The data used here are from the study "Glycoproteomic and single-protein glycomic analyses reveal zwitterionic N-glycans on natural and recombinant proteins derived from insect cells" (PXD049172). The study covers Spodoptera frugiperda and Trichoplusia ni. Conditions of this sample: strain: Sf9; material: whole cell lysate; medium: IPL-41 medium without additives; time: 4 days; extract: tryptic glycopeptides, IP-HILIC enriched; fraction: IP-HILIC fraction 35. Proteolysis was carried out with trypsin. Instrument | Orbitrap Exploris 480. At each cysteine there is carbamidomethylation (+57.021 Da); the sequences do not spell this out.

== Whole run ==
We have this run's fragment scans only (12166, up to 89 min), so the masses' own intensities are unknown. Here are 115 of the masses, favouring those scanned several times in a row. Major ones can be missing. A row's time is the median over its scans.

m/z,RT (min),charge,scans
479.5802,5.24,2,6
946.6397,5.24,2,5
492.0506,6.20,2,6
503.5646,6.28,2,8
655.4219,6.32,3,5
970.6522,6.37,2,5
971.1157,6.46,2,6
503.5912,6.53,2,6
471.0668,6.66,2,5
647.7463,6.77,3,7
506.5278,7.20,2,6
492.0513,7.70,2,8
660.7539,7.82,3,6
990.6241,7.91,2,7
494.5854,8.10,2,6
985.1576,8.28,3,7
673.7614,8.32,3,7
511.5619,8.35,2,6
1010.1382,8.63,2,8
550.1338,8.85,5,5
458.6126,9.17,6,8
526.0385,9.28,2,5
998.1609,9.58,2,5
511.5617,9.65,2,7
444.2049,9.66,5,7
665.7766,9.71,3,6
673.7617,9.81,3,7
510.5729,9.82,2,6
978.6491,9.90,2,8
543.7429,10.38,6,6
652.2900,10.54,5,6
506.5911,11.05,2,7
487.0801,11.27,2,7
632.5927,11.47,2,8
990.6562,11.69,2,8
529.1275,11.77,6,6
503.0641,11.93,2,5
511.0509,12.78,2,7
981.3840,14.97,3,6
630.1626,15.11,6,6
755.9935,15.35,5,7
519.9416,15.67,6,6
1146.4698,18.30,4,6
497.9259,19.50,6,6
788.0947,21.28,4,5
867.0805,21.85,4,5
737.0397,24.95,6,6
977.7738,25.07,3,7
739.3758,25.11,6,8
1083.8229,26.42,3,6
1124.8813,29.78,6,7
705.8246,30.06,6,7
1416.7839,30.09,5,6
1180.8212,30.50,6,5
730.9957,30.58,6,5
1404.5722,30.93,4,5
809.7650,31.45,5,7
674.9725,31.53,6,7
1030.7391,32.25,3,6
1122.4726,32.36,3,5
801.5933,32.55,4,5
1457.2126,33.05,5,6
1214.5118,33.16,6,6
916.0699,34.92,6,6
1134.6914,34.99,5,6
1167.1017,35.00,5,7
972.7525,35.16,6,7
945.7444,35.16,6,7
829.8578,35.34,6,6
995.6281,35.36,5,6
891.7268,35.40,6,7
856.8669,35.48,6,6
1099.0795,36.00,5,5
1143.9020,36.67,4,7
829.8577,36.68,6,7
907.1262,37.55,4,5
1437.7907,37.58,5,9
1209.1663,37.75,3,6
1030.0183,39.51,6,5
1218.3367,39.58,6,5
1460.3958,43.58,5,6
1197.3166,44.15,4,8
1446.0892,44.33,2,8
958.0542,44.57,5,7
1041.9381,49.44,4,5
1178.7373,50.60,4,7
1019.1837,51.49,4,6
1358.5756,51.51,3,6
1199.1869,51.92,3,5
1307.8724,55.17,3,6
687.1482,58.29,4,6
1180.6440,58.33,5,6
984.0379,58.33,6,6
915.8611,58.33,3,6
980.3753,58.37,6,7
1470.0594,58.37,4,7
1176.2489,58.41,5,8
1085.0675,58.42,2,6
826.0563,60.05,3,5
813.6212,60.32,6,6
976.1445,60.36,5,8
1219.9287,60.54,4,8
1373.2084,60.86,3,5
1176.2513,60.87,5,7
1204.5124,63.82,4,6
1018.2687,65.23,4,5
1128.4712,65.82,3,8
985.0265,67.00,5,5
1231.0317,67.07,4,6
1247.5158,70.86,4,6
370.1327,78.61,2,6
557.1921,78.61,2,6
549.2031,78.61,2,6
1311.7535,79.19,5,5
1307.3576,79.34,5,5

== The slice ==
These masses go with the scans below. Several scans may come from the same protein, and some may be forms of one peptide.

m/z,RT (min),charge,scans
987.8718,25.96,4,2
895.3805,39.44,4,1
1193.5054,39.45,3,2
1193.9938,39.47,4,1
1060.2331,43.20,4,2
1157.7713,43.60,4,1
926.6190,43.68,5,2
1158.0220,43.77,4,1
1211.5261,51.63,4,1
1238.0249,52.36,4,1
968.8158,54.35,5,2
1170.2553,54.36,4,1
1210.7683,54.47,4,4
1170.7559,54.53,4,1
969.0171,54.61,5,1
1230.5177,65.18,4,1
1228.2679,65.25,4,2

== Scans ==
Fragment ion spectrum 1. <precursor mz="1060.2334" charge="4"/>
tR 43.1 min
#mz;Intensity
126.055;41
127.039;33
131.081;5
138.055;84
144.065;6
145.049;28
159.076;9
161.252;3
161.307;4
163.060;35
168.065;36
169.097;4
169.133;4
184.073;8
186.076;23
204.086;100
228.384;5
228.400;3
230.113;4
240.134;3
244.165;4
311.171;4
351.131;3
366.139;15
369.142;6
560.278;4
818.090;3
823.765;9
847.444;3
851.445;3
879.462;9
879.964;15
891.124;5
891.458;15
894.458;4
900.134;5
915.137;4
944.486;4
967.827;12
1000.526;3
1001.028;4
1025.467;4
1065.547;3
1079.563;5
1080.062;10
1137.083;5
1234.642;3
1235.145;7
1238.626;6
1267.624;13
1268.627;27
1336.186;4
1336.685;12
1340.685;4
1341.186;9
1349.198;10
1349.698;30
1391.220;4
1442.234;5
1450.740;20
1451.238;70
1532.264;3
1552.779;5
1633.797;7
Best candidate: SAAPVN(+1540.53)GTLEPWRPISPNHISPNSR (prob. 0.90)
Protein: Uncharacterized protein LOC118268902 (LOC118268902, A0A9R0D4F6)
Peaks accounted for:
- 131.081: a2
- 138.055: oxonium HexNAc fragment
- 144.065: oxonium HexNAc fragment
- 159.076: b2
- 168.065: oxonium HexNAc-2H2O
- 169.097: internal-AP
- 186.076: oxonium HexNAc-H2O
- 204.086: oxonium HexNAc
- 230.113: b3
- 240.134: internal-AAP
- 311.171: internal-PVN
- 366.139: oxonium HexHexNAc
- 560.278: y5
- 879.462: y15++
- 879.964: y15++ 13C
- 944.486: b18++
- 1000.526: y17++
- 1001.028: y17++ 13C
- 1079.563: y19++
- 1080.062: y19++ 13C
- 1234.642: y22++
- 1235.145: y22++ 13C
- 1349.198: Y0++
- 1349.698: Y0++ 13C
- 1450.740: Y1++

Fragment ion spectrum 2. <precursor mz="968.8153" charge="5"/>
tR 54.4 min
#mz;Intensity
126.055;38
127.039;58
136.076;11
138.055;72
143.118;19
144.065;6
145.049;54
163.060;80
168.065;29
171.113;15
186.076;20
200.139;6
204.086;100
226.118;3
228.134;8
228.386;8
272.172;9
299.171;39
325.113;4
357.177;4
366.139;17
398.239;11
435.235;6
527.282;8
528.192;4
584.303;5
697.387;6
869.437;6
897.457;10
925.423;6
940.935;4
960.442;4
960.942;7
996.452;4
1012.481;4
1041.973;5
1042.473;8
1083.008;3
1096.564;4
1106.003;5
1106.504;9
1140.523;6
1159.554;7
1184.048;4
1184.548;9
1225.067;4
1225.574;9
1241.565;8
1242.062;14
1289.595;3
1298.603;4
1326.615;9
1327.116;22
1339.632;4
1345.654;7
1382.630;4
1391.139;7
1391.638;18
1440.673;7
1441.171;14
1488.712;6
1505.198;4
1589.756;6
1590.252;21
Best candidate: none found

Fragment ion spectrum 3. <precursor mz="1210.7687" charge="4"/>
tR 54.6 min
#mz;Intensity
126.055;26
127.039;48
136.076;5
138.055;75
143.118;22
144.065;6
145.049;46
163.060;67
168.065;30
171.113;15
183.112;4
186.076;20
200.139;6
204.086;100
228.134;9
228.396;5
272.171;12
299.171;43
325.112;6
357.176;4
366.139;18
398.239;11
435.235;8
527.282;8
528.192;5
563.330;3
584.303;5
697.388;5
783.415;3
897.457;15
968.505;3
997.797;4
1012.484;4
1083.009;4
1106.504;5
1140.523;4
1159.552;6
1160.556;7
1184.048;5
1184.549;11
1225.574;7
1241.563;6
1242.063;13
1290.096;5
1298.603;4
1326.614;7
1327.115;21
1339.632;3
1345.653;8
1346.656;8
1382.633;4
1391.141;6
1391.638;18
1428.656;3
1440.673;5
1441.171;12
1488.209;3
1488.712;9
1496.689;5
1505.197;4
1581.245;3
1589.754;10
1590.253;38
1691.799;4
Best candidate: AVQVEGIDGVQYAAN(+1864.63)DSVFDNGYKYPR (prob. 0.90)
Protein: Protein croquemort isoform X1 (LOC118265053, A0A9R0E976)
Peaks accounted for:
- 136.076: immonium Y
- 138.055: oxonium HexNAc fragment
- 143.118: a2
- 144.065: oxonium HexNAc fragment
- 168.065: oxonium HexNAc-2H2O
- 171.113: b2
- 186.076: oxonium HexNAc-H2O
- 200.139: internal-VQ-CO
- 204.086: oxonium HexNAc
- 228.134: internal-VQ
- 272.171: y2
- 299.171: b3
- 357.176: internal-QVE
- 366.139: oxonium HexHexNAc
- 398.239: b4
- 435.235: y3
- 527.282: b5
- 528.192: oxonium Hex2HexNAc
- 563.330: y4
- 584.303: b6
- 697.388: b7
- 783.415: y6
- 897.457: y7
- 968.505: b10
- 1012.484: y8
- 1159.552: y9
- 1160.556: y9 13C
- 1345.653: y11
- 1346.656: y11 13C
- 1488.209: Y0++
- 1488.712: Y0++ 13C
- 1589.754: Y1++

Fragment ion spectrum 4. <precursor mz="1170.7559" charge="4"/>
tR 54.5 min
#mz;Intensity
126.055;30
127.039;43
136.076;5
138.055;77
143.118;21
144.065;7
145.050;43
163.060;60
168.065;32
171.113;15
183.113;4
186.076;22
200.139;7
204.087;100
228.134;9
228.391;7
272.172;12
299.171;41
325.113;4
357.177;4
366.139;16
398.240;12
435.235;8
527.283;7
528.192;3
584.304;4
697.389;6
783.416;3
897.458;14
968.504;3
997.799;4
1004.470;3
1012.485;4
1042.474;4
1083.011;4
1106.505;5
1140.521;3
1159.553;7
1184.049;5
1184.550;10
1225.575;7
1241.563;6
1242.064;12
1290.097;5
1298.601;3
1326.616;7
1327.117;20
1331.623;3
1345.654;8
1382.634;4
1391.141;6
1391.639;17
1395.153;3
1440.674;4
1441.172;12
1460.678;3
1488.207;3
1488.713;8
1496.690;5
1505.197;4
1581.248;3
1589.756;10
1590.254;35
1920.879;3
Best candidate: AVQVEGIDGVQYAAN(+1702.58)DSVFDNGYKYPR as its M+2 isotope (prob. 0.90)
Protein: Protein croquemort isoform X1 (LOC118265053, A0A9R0E976)
Peaks accounted for:
- 136.076: immonium Y
- 138.055: oxonium HexNAc fragment
- 143.118: a2
- 144.065: oxonium HexNAc fragment
- 168.065: oxonium HexNAc-2H2O
- 171.113: b2
- 186.076: oxonium HexNAc-H2O
- 200.139: internal-VQ-CO
- 204.087: oxonium HexNAc
- 228.134: internal-VQ
- 272.172: y2
- 299.171: b3
- 357.177: internal-QVE
- 366.139: oxonium HexHexNAc
- 398.240: b4
- 435.235: y3
- 527.283: b5
- 528.192: oxonium Hex2HexNAc
- 584.304: b6
- 697.389: b7
- 783.416: y6
- 897.458: y7
- 968.504: b10
- 1004.470: y17++
- 1012.485: y8
- 1159.553: y9
- 1345.654: y11
- 1460.678: y12
- 1488.207: Y0++
- 1488.713: Y0++ 13C
- 1589.756: Y1++
- 1590.254: Y1++ 13C

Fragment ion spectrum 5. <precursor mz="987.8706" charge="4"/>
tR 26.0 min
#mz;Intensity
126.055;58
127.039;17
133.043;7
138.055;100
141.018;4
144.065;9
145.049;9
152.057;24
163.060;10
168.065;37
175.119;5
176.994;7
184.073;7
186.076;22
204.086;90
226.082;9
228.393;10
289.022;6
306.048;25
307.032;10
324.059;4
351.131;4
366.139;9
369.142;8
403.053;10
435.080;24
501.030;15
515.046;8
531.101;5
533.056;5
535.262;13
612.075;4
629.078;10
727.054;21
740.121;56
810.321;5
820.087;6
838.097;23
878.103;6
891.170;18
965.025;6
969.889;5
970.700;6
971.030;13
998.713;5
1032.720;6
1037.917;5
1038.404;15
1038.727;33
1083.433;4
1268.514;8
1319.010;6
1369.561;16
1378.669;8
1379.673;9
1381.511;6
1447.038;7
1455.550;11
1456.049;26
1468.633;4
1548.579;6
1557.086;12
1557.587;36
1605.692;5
Best candidate: CNCSENAHGCDHVTGQCLCDSSWR plus an N-glycan near 1038 Da; its composition is open (prob. 0.90)
Protein: SFRICE_003723 (SFRICE_003723, A0A2H1WY88)
Peaks accounted for:
- 133.043: a1
- 138.055: oxonium HexNAc fragment
- 144.065: oxonium HexNAc fragment
- 168.065: oxonium HexNAc-2H2O
- 175.119: y1
- 186.076: oxonium HexNAc-H2O
- 204.086: oxonium HexNAc
- 366.139: oxonium HexHexNAc
- 535.262: y4
- 810.321: y6
- 970.700: Y0+++
- 971.030: Y0+++ 13C
- 1037.917: y17++
- 1083.433: y8
- 1268.514: y10
- 1369.561: y11
- 1455.550: Y0++
- 1456.049: Y0++ 13C
- 1468.633: y12
- 1557.086: Y1++
- 1557.587: Y1++ 13C
- 1605.692: y13

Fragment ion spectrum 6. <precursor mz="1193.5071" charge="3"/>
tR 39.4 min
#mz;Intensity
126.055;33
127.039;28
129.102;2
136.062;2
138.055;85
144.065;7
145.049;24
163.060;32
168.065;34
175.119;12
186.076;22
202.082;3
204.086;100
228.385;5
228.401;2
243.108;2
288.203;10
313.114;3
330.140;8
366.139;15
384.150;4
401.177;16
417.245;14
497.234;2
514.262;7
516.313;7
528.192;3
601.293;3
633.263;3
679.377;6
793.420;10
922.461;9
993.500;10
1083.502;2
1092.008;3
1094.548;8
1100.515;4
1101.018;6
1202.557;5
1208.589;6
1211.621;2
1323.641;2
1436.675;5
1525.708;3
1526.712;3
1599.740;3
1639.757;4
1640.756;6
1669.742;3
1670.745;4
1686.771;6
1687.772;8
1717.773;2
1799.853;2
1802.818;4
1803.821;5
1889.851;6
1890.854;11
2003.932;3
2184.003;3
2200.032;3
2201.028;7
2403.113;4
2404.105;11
Best candidate: SNQALSYNN(+1378.48)NTAENYVEIR (prob. 0.90)
Protein: Chitinase domain-containing protein 1 (LOC118271970, A0A9R0D849)
Peaks accounted for:
- 138.055: oxonium HexNAc fragment
- 144.065: oxonium HexNAc fragment
- 168.065: oxonium HexNAc-2H2O
- 175.119: y1
- 186.076: oxonium HexNAc-H2O
- 202.082: b2
- 204.086: oxonium HexNAc
- 243.108: internal-NQ
- 288.203: y2
- 313.114: b3-NH3
- 330.140: b3
- 366.139: oxonium HexHexNAc
- 384.150: b4-NH3
- 401.177: b4
- 417.245: y3
- 497.234: b5-NH3
- 514.262: b5
- 516.313: y4
- 528.192: oxonium Hex2HexNAc
- 601.293: b6
- 679.377: y5
- 793.420: y6
- 922.461: y7
- 993.500: y8
- 1094.548: y9
- 1100.515: Y0++
- 1101.018: Y0++ 13C
- 1208.589: y10
- 1436.675: y12
- 1599.740: y13
- 1669.742: y14-NH3
- 1670.745: y14-NH3 13C
- 1686.771: y14
- 1687.772: y14 13C
- 1799.853: y15
- 2200.032: Y0
- 2201.028: Y0 13C
- 2403.113: Y1
- 2404.105: Y1 13C

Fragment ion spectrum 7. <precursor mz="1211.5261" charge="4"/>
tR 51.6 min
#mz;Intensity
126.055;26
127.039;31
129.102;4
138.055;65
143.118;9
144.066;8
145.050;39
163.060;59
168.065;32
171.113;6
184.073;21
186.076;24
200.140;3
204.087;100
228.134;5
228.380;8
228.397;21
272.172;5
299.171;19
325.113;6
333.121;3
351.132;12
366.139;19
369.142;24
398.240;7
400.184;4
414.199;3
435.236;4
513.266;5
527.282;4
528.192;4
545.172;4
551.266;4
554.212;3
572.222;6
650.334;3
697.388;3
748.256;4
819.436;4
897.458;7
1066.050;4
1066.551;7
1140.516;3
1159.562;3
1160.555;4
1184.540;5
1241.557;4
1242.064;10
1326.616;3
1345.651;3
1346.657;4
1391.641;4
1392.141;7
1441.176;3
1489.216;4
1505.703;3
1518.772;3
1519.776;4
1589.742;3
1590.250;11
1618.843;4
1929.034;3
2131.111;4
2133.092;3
Best candidate: not identified

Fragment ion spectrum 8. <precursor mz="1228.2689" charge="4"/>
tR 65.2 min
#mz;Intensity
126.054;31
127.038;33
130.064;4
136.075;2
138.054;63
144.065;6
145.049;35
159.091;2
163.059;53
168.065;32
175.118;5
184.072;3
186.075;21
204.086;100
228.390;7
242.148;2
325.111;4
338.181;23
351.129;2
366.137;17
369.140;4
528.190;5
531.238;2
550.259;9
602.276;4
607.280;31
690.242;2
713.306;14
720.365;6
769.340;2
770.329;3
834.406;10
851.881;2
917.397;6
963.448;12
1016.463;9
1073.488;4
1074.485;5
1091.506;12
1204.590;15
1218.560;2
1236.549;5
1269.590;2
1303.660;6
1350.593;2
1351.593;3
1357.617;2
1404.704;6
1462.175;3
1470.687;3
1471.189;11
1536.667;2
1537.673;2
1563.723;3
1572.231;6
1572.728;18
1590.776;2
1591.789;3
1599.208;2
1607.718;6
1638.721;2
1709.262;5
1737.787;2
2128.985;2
Best candidate: no peptide assigned

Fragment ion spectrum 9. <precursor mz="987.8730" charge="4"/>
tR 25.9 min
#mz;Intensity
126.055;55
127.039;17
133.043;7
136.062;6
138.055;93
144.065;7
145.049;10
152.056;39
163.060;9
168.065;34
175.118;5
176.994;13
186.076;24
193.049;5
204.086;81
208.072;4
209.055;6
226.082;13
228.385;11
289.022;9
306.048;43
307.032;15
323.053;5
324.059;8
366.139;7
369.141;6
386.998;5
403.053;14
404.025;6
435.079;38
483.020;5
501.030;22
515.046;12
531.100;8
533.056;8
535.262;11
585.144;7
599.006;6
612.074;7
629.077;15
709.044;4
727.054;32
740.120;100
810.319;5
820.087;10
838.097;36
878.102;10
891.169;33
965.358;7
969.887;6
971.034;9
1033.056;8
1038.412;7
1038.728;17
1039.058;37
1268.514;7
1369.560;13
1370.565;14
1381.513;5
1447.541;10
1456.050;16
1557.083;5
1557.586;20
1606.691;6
Best candidate: unidentified

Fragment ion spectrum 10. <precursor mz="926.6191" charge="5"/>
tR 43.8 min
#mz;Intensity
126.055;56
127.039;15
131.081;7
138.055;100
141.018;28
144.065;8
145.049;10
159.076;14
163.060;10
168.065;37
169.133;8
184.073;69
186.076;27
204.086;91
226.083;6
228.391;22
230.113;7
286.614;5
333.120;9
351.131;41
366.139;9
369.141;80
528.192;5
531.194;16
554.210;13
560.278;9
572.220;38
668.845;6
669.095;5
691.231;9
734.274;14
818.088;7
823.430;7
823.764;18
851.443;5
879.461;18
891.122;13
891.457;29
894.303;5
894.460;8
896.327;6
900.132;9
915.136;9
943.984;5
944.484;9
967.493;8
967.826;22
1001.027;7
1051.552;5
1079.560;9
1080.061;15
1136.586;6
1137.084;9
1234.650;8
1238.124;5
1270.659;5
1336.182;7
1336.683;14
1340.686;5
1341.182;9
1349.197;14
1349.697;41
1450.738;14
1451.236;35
Best candidate: SAAPVNGTLEPWRPISPNHISPNSR, glycosylated (about 1931 Da of glycan, composition uncertain), taking the precursor as the M+1 isotope peak (prob. 0.90)
Protein: Uncharacterized protein LOC118268902 (LOC118268902, A0A9R0D4F6)
Peaks accounted for:
- 131.081: a2
- 138.055: oxonium HexNAc fragment
- 144.065: oxonium HexNAc fragment
- 159.076: b2
- 168.065: oxonium HexNAc-2H2O
- 186.076: oxonium HexNAc-H2O
- 204.086: oxonium HexNAc
- 230.113: b3
- 366.139: oxonium HexHexNAc
- 528.192: oxonium Hex2HexNAc
- 560.278: y5
- 823.430: y22+++
- 823.764: y22+++ 13C
- 879.461: y15++
- 943.984: y16++
- 944.484: b18++
- 967.493: Y1+++
- 967.826: Y1+++ 13C
- 1079.560: y19++
- 1080.061: y19++ 13C
- 1136.586: y20++
- 1137.084: y20++ 13C
- 1234.650: y22++
- 1349.197: Y0++
- 1349.697: Y0++ 13C
- 1450.738: Y1++
- 1451.236: Y1++ 13C

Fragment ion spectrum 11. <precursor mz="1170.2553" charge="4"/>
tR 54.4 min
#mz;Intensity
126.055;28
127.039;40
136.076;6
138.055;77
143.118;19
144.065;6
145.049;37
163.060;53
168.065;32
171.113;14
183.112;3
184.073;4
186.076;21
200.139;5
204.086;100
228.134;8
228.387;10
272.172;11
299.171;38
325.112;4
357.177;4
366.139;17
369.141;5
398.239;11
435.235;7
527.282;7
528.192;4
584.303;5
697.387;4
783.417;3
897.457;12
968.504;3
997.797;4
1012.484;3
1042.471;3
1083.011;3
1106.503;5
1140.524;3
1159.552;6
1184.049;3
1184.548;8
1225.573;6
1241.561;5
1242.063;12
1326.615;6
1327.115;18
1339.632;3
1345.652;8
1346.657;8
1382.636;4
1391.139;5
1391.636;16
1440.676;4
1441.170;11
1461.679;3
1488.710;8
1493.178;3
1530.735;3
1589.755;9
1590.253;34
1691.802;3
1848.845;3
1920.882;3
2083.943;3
Best candidate: not identified

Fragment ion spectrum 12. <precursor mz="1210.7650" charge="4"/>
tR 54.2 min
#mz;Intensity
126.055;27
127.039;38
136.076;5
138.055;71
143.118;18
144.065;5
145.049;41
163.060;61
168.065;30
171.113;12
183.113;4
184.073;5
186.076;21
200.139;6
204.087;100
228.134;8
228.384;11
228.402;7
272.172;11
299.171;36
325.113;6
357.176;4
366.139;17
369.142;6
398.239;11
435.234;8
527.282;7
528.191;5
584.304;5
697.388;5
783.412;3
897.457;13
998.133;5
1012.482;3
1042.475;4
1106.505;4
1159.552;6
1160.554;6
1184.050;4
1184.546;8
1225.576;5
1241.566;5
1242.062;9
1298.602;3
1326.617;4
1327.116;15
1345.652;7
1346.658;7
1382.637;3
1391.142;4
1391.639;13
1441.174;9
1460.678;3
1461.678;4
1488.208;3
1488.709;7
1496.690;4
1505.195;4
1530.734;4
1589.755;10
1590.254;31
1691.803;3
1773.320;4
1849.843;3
Best candidate: AVQVEGIDGVQYAAN(+1864.63)DSVFDNGYKYPR (prob. 0.90)
Protein: Protein croquemort isoform X1 (LOC118265053, A0A9R0E976)
Peaks accounted for:
- 136.076: immonium Y
- 138.055: oxonium HexNAc fragment
- 143.118: a2
- 144.065: oxonium HexNAc fragment
- 168.065: oxonium HexNAc-2H2O
- 171.113: b2
- 186.076: oxonium HexNAc-H2O
- 200.139: internal-VQ-CO
- 204.087: oxonium HexNAc
- 228.134: internal-VQ
- 272.172: y2
- 299.171: b3
- 357.176: internal-QVE
- 366.139: oxonium HexHexNAc
- 398.239: b4
- 435.234: y3
- 527.282: b5
- 528.191: oxonium Hex2HexNAc
- 584.304: b6
- 697.388: b7
- 783.412: y6
- 897.457: y7
- 1012.482: y8
- 1159.552: y9
- 1160.554: y9 13C
- 1345.652: y11
- 1346.658: y11 13C
- 1460.678: y12
- 1461.678: y12 13C
- 1488.208: Y0++
- 1488.709: Y0++ 13C
- 1589.755: Y1++
- 1590.254: Y1++ 13C

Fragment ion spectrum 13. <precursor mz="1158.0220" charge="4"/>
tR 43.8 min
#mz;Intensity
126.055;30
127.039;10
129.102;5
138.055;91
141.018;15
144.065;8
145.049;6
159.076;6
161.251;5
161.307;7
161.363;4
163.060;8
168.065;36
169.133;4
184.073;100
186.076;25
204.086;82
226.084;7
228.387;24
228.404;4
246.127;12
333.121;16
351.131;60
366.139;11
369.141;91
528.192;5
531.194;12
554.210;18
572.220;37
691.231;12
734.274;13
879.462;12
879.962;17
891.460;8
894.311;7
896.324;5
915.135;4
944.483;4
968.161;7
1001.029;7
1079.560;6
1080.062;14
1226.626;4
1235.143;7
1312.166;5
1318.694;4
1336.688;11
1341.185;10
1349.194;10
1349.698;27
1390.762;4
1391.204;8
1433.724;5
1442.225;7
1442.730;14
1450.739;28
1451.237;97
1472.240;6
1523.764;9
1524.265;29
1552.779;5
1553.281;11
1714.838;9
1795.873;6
Best candidate: SAAPVN(+1930.69)GTLEPWRPISPNHISPNSR as its M+1 isotope (prob. 0.90)
Protein: Uncharacterized protein LOC118268902 (LOC118268902, A0A9R0D4F6)
Peaks accounted for:
- 138.055: oxonium HexNAc fragment
- 144.065: oxonium HexNAc fragment
- 159.076: b2
- 168.065: oxonium HexNAc-2H2O
- 186.076: oxonium HexNAc-H2O
- 204.086: oxonium HexNAc
- 366.139: oxonium HexHexNAc
- 528.192: oxonium Hex2HexNAc
- 879.462: y15++
- 879.962: y15++ 13C
- 944.483: b18++
- 1079.560: y19++
- 1080.062: y19++ 13C
- 1318.694: y12
- 1349.194: Y0++
- 1349.698: Y0++ 13C
- 1450.739: Y1++
- 1451.237: Y1++ 13C
- 1523.764: Y1+Fuc++
- 1524.265: Y1+Fuc++ 13C

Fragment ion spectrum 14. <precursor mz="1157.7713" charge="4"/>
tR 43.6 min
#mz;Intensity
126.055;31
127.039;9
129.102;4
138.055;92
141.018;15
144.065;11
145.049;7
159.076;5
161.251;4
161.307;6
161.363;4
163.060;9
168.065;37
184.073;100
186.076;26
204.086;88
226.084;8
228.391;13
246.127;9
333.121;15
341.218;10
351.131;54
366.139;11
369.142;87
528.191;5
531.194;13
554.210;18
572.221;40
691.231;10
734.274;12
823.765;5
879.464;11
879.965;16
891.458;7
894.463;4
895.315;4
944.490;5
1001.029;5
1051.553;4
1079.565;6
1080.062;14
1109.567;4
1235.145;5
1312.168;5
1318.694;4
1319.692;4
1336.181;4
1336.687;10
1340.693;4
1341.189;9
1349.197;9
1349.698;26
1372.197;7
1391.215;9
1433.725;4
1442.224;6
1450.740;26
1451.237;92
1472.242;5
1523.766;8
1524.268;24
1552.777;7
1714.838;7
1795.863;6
Best candidate: SAAPVN(+1930.69)GTLEPWRPISPNHISPNSR (prob. 0.90)
Protein: Uncharacterized protein LOC118268902 (LOC118268902, A0A9R0D4F6)
Peaks accounted for:
- 138.055: oxonium HexNAc fragment
- 144.065: oxonium HexNAc fragment
- 159.076: b2
- 168.065: oxonium HexNAc-2H2O
- 186.076: oxonium HexNAc-H2O
- 204.086: oxonium HexNAc
- 366.139: oxonium HexHexNAc
- 528.191: oxonium Hex2HexNAc
- 879.464: y15++
- 879.965: y15++ 13C
- 944.490: b18++
- 1079.565: y19++
- 1080.062: y19++ 13C
- 1318.694: y12
- 1319.692: y12 13C
- 1349.197: Y0++
- 1349.698: Y0++ 13C
- 1450.740: Y1++
- 1523.766: Y1+Fuc++
- 1524.268: Y1+Fuc++ 13C

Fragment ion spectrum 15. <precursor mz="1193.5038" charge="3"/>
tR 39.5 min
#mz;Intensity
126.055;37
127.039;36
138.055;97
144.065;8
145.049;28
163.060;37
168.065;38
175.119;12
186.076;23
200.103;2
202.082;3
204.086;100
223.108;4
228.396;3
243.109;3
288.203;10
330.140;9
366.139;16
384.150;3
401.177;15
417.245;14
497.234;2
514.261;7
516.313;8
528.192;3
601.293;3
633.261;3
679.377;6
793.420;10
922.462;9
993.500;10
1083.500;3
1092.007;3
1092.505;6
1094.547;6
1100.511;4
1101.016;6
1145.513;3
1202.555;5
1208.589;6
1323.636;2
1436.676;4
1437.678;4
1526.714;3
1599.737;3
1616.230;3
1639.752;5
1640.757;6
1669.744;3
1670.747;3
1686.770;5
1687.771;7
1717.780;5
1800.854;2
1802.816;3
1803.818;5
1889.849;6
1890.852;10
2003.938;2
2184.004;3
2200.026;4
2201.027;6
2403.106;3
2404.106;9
Best candidate: SNQALSYNN(+1378.48)NTAENYVEIR (prob. 0.90)
Protein: Chitinase domain-containing protein 1 (LOC118271970, A0A9R0D849)
Peaks accounted for:
- 138.055: oxonium HexNAc fragment
- 144.065: oxonium HexNAc fragment
- 168.065: oxonium HexNAc-2H2O
- 175.119: y1
- 186.076: oxonium HexNAc-H2O
- 200.103: internal-QA
- 202.082: b2
- 204.086: oxonium HexNAc
- 243.109: internal-NQ
- 288.203: y2
- 330.140: b3
- 366.139: oxonium HexHexNAc
- 384.150: b4-NH3
- 401.177: b4
- 417.245: y3
- 497.234: b5-NH3
- 514.261: b5
- 516.313: y4
- 528.192: oxonium Hex2HexNAc
- 601.293: b6
- 679.377: y5
- 793.420: y6
- 922.462: y7
- 993.500: y8
- 1094.547: y9
- 1100.511: Y0++
- 1101.016: Y0++ 13C
- 1208.589: y10
- 1436.676: y12
- 1437.678: y12 13C
- 1599.737: y13
- 1669.744: y14-NH3
- 1670.747: y14-NH3 13C
- 1686.770: y14
- 1687.771: y14 13C
- 2200.026: Y0
- 2201.027: Y0 13C
- 2403.106: Y1
- 2404.106: Y1 13C

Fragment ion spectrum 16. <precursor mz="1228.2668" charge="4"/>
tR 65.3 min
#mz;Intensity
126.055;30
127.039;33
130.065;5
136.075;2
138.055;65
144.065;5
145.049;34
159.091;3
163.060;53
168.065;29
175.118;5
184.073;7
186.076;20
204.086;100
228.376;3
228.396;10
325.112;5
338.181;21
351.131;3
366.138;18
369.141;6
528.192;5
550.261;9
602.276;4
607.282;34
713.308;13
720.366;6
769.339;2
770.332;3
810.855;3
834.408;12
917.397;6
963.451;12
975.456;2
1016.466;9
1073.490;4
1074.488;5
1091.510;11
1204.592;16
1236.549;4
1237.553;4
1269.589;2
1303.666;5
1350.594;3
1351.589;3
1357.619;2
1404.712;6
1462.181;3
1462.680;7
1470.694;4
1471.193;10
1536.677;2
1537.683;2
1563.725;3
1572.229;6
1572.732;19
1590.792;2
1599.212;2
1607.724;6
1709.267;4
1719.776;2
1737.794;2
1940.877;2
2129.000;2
Best candidate: none found

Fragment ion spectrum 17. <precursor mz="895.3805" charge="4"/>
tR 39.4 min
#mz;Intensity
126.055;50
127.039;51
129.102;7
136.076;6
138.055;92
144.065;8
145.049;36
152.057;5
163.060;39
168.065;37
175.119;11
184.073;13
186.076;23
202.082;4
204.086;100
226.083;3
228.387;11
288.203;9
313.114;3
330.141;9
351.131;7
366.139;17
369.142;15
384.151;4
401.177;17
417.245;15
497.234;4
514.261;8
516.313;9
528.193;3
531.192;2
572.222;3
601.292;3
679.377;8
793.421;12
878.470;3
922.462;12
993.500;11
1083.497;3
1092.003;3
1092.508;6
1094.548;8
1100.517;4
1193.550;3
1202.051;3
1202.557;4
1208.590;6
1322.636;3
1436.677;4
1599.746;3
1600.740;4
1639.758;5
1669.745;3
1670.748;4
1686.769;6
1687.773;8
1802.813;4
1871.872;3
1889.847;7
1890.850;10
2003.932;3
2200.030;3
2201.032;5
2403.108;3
Best candidate: SNQALSYNN(+1378.48)NTAENYVEIR (prob. 0.90)
Protein: Chitinase domain-containing protein 1 (LOC118271970, A0A9R0D849)
Peaks accounted for:
- 136.076: immonium Y
- 138.055: oxonium HexNAc fragment
- 144.065: oxonium HexNAc fragment
- 168.065: oxonium HexNAc-2H2O
- 175.119: y1
- 184.073: b2-H2O
- 186.076: oxonium HexNAc-H2O
- 202.082: b2
- 204.086: oxonium HexNAc
- 288.203: y2
- 313.114: b3-NH3
- 330.141: b3
- 366.139: oxonium HexHexNAc
- 384.151: b4-NH3
- 401.177: b4
- 417.245: y3
- 497.234: b5-NH3
- 514.261: b5
- 516.313: y4
- 528.193: oxonium Hex2HexNAc
- 601.292: b6
- 679.377: y5
- 793.421: y6
- 922.462: y7
- 993.500: y8
- 1094.548: y9
- 1100.517: Y0++
- 1202.051: Y1++
- 1202.557: Y1++ 13C
- 1208.590: y10
- 1322.636: y11
- 1436.677: y12
- 1599.746: y13
- 1600.740: y13 13C
- 1669.745: y14-NH3
- 1670.748: y14-NH3 13C
- 1686.769: y14
- 1687.773: y14 13C
- 2200.030: Y0
- 2201.032: Y0 13C
- 2403.108: Y1

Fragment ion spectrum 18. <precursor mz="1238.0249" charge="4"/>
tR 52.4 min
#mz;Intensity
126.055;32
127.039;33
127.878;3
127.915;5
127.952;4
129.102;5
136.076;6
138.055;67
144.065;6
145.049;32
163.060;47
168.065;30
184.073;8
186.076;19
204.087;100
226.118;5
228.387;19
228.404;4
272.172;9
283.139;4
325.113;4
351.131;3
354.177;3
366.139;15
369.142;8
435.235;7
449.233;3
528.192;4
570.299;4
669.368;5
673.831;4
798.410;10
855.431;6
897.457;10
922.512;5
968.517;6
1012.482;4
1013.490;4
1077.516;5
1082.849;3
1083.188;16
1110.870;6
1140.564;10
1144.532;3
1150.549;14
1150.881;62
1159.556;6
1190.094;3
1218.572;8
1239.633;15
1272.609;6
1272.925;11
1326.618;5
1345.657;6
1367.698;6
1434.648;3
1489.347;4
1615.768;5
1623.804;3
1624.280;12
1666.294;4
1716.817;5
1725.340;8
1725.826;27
Best candidate: DRAVQVEGIDGVQYAANDSVFDNGYKYPR, glycosylated (about 1703 Da of glycan, composition uncertain) (prob. 0.90)
Protein: Protein croquemort isoform X1 (LOC118265053, A0A9R0E976)
Peaks accounted for:
- 136.076: immonium Y
- 138.055: oxonium HexNAc fragment
- 144.065: oxonium HexNAc fragment
- 168.065: oxonium HexNAc-2H2O
- 186.076: oxonium HexNAc-H2O
- 204.087: oxonium HexNAc
- 272.172: y2
- 366.139: oxonium HexHexNAc
- 435.235: y3
- 449.233: y7++
- 528.192: oxonium Hex2HexNAc
- 570.299: b5
- 669.368: b6
- 798.410: b7
- 855.431: b8
- 897.457: y7
- 968.517: b9
- 1012.482: y8
- 1013.490: y8 13C
- 1082.849: Y0+++
- 1140.564: b11
- 1150.549: Y1+++
- 1159.556: y9
- 1239.633: b12
- 1345.657: y11
- 1367.698: b13

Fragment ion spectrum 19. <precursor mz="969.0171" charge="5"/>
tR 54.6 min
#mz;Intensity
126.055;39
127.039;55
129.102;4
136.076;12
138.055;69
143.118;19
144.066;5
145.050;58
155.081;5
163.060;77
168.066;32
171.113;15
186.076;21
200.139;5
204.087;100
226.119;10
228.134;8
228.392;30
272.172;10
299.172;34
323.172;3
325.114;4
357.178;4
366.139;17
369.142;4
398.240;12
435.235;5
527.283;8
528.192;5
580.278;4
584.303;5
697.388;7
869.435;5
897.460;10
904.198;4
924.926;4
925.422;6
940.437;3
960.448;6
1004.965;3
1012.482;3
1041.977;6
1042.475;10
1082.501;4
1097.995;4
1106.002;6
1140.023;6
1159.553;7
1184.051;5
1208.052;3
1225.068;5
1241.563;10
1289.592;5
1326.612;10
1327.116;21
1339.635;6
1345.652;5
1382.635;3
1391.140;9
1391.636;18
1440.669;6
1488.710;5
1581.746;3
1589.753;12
Best candidate: no confident match

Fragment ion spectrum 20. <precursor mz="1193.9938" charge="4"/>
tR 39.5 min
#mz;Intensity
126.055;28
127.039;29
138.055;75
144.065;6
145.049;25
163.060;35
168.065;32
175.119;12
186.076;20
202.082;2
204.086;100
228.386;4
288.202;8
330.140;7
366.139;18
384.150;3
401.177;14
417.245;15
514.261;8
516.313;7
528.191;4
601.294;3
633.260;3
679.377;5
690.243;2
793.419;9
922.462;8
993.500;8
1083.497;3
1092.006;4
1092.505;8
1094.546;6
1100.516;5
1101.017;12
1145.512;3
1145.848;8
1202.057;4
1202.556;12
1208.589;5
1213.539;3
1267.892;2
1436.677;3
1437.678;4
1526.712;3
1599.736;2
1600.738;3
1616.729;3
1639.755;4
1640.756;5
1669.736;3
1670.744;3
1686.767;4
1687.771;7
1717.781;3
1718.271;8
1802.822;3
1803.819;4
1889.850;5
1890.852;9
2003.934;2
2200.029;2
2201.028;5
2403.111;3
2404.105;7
Best candidate: SNQALSYNNNTAENYVEIR, glycosylated (about 2571 Da of glycan, composition uncertain), taking the precursor as the M+2 isotope peak (prob. 0.90)
Protein: Chitinase domain-containing protein 1 (LOC118271970, A0A9R0D849)
Peaks accounted for:
- 138.055: oxonium HexNAc fragment
- 144.065: oxonium HexNAc fragment
- 168.065: oxonium HexNAc-2H2O
- 175.119: y1
- 186.076: oxonium HexNAc-H2O
- 202.082: b2
- 204.086: oxonium HexNAc
- 288.202: y2
- 330.140: b3
- 366.139: oxonium HexHexNAc
- 384.150: b4-NH3
- 401.177: b4
- 417.245: y3
- 514.261: b5
- 516.313: y4
- 528.191: oxonium Hex2HexNAc
- 601.294: b6
- 679.377: y5
- 793.419: y6
- 922.462: y7
- 993.500: y8
- 1094.546: y9
- 1100.516: Y0++
- 1101.017: Y0++ 13C
- 1202.057: Y1++
- 1208.589: y10
- 1436.677: y12
- 1437.678: y12 13C
- 1599.736: y13
- 1600.738: y13 13C
- 1669.736: y14-NH3
- 1670.744: y14-NH3 13C
- 1686.767: y14
- 1687.771: y14 13C
- 2200.029: Y0
- 2201.028: Y0 13C
- 2403.111: Y1
- 2404.105: Y1 13C

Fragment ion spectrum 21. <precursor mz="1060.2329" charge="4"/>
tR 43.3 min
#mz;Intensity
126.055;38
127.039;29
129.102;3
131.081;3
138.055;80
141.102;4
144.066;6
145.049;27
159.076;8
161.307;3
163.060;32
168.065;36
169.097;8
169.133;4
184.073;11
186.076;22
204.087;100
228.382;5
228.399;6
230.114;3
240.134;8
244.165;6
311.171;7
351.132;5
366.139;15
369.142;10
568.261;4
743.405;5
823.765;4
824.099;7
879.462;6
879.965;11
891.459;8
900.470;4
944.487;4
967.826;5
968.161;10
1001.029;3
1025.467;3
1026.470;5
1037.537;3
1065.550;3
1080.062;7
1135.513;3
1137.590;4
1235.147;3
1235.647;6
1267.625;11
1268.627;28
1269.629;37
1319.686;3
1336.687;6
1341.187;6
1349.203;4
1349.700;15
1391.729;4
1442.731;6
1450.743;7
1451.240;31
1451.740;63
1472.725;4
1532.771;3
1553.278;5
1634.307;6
Best candidate: SAAPVN(+1540.53)GTLEPWRPISPNHISPNSR (prob. 0.90)
Protein: Uncharacterized protein LOC118268902 (LOC118268902, A0A9R0D4F6)
Peaks accounted for:
- 131.081: a2
- 138.055: oxonium HexNAc fragment
- 144.066: oxonium HexNAc fragment
- 159.076: b2
- 168.065: oxonium HexNAc-2H2O
- 186.076: oxonium HexNAc-H2O
- 204.087: oxonium HexNAc
- 230.114: b3
- 240.134: internal-AAP
- 311.171: internal-PVN
- 366.139: oxonium HexHexNAc
- 879.462: y15++
- 879.965: y15++ 13C
- 944.487: b18++
- 1349.203: Y0++
- 1450.743: Y1++

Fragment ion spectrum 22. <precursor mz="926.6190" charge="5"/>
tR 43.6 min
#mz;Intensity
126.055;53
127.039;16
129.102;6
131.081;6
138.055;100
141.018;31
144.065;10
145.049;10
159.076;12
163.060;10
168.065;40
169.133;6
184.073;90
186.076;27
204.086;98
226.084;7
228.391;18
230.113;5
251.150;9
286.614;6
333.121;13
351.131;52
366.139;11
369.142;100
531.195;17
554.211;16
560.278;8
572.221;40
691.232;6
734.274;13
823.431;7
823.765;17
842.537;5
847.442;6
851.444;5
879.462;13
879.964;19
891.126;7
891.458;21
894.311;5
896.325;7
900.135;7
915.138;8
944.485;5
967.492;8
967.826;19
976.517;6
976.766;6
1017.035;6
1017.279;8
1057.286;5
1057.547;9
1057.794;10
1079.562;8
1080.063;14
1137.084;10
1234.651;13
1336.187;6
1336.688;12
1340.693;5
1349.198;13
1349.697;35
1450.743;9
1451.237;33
Best candidate: SAAPVNGTLEPWRPISPNHISPNSR with an N-glycan of about 1931 Da, composition not settled, taking the precursor as the M+1 isotope peak (prob. 0.90)
Protein: Uncharacterized protein LOC118268902 (LOC118268902, A0A9R0D4F6)
Peaks accounted for:
- 131.081: a2
- 138.055: oxonium HexNAc fragment
- 144.065: oxonium HexNAc fragment
- 159.076: b2
- 168.065: oxonium HexNAc-2H2O
- 186.076: oxonium HexNAc-H2O
- 204.086: oxonium HexNAc
- 230.113: b3
- 366.139: oxonium HexHexNAc
- 560.278: y5
- 823.431: y22+++
- 823.765: y22+++ 13C
- 879.462: y15++
- 879.964: y15++ 13C
- 944.485: b18++
- 967.492: Y1+++
- 967.826: Y1+++ 13C
- 1079.562: y19++
- 1080.063: y19++ 13C
- 1234.651: y22++
- 1349.198: Y0++
- 1349.697: Y0++ 13C
- 1450.743: Y1++

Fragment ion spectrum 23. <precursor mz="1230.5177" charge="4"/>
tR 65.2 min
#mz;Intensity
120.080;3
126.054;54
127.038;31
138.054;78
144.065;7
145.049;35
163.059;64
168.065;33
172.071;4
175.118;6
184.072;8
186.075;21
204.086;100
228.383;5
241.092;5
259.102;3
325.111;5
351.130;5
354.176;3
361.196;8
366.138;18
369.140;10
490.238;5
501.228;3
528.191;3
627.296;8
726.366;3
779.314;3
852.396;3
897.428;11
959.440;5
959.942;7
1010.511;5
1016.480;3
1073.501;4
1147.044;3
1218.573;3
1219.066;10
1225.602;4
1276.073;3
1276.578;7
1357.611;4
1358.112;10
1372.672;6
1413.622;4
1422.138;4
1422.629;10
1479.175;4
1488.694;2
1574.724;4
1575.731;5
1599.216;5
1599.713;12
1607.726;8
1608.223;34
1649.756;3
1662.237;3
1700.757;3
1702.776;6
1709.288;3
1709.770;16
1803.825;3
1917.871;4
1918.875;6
Best candidate: none found

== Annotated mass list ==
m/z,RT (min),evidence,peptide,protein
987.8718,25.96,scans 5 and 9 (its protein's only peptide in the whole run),CNCSENAHGCDHVTGQCLCDSSWR carrying about 1038 Da of N-glycan of unsettled composition,SFRICE_003723 (A0A2H1WY88) (rests on one peptide)
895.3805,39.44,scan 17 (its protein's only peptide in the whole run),SNQALSYNN(+1378.48)NTAENYVEIR,Chitinase domain-containing protein 1 (A0A9R0D849) (rests on one peptide)
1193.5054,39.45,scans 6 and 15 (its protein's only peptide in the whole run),SNQALSYNN(+1378.48)NTAENYVEIR,Chitinase domain-containing protein 1 (A0A9R0D849) (rests on one peptide)
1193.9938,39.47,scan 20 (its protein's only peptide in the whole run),"SNQALSYNNNTAENYVEIR with an N-glycan of about 2571 Da, composition not settled, taking the precursor as the M+2 isotope peak",Chitinase domain-containing protein 1 (A0A9R0D849) (rests on one peptide)
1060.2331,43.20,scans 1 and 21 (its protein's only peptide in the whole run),SAAPVN(+1540.53)GTLEPWRPISPNHISPNSR,Uncharacterized protein LOC118268902 (A0A9R0D4F6) (rests on one peptide)
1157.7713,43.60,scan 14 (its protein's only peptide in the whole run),SAAPVN(+1930.69)GTLEPWRPISPNHISPNSR,Uncharacterized protein LOC118268902 (A0A9R0D4F6) (rests on one peptide)
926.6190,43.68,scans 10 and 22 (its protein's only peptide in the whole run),"SAAPVNGTLEPWRPISPNHISPNSR with an N-glycan of about 1931 Da, composition not settled, taking the precursor as the M+1 isotope peak",Uncharacterized protein LOC118268902 (A0A9R0D4F6) (rests on one peptide)
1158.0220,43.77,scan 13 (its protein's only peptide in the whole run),SAAPVN(+1930.69)GTLEPWRPISPNHISPNSR as its M+1 isotope,Uncharacterized protein LOC118268902 (A0A9R0D4F6) (rests on one peptide)
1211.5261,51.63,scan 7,unknown,-
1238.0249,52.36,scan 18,DRAVQVEGIDGVQYAANDSVFDNGYKYPR plus an N-glycan near 1703 Da; its composition is open,Protein croquemort isoform X1 (A0A9R0E976)
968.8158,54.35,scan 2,unknown,-
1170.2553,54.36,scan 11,unknown,-
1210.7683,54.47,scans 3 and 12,AVQVEGIDGVQYAAN(+1864.63)DSVFDNGYKYPR,Protein croquemort isoform X1 (A0A9R0E976)
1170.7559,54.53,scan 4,AVQVEGIDGVQYAAN(+1702.58)DSVFDNGYKYPR as its M+2 isotope,Protein croquemort isoform X1 (A0A9R0E976)
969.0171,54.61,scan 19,unknown,-
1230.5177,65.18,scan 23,unknown,-
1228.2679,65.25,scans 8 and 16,unknown,-

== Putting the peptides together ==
- Scans 3, 4, 12 and 18: 2 peptides of Protein croquemort isoform X1 (LOC118265053, A0A9R0E976). These scans cover residues 290-318 of its 498 residues.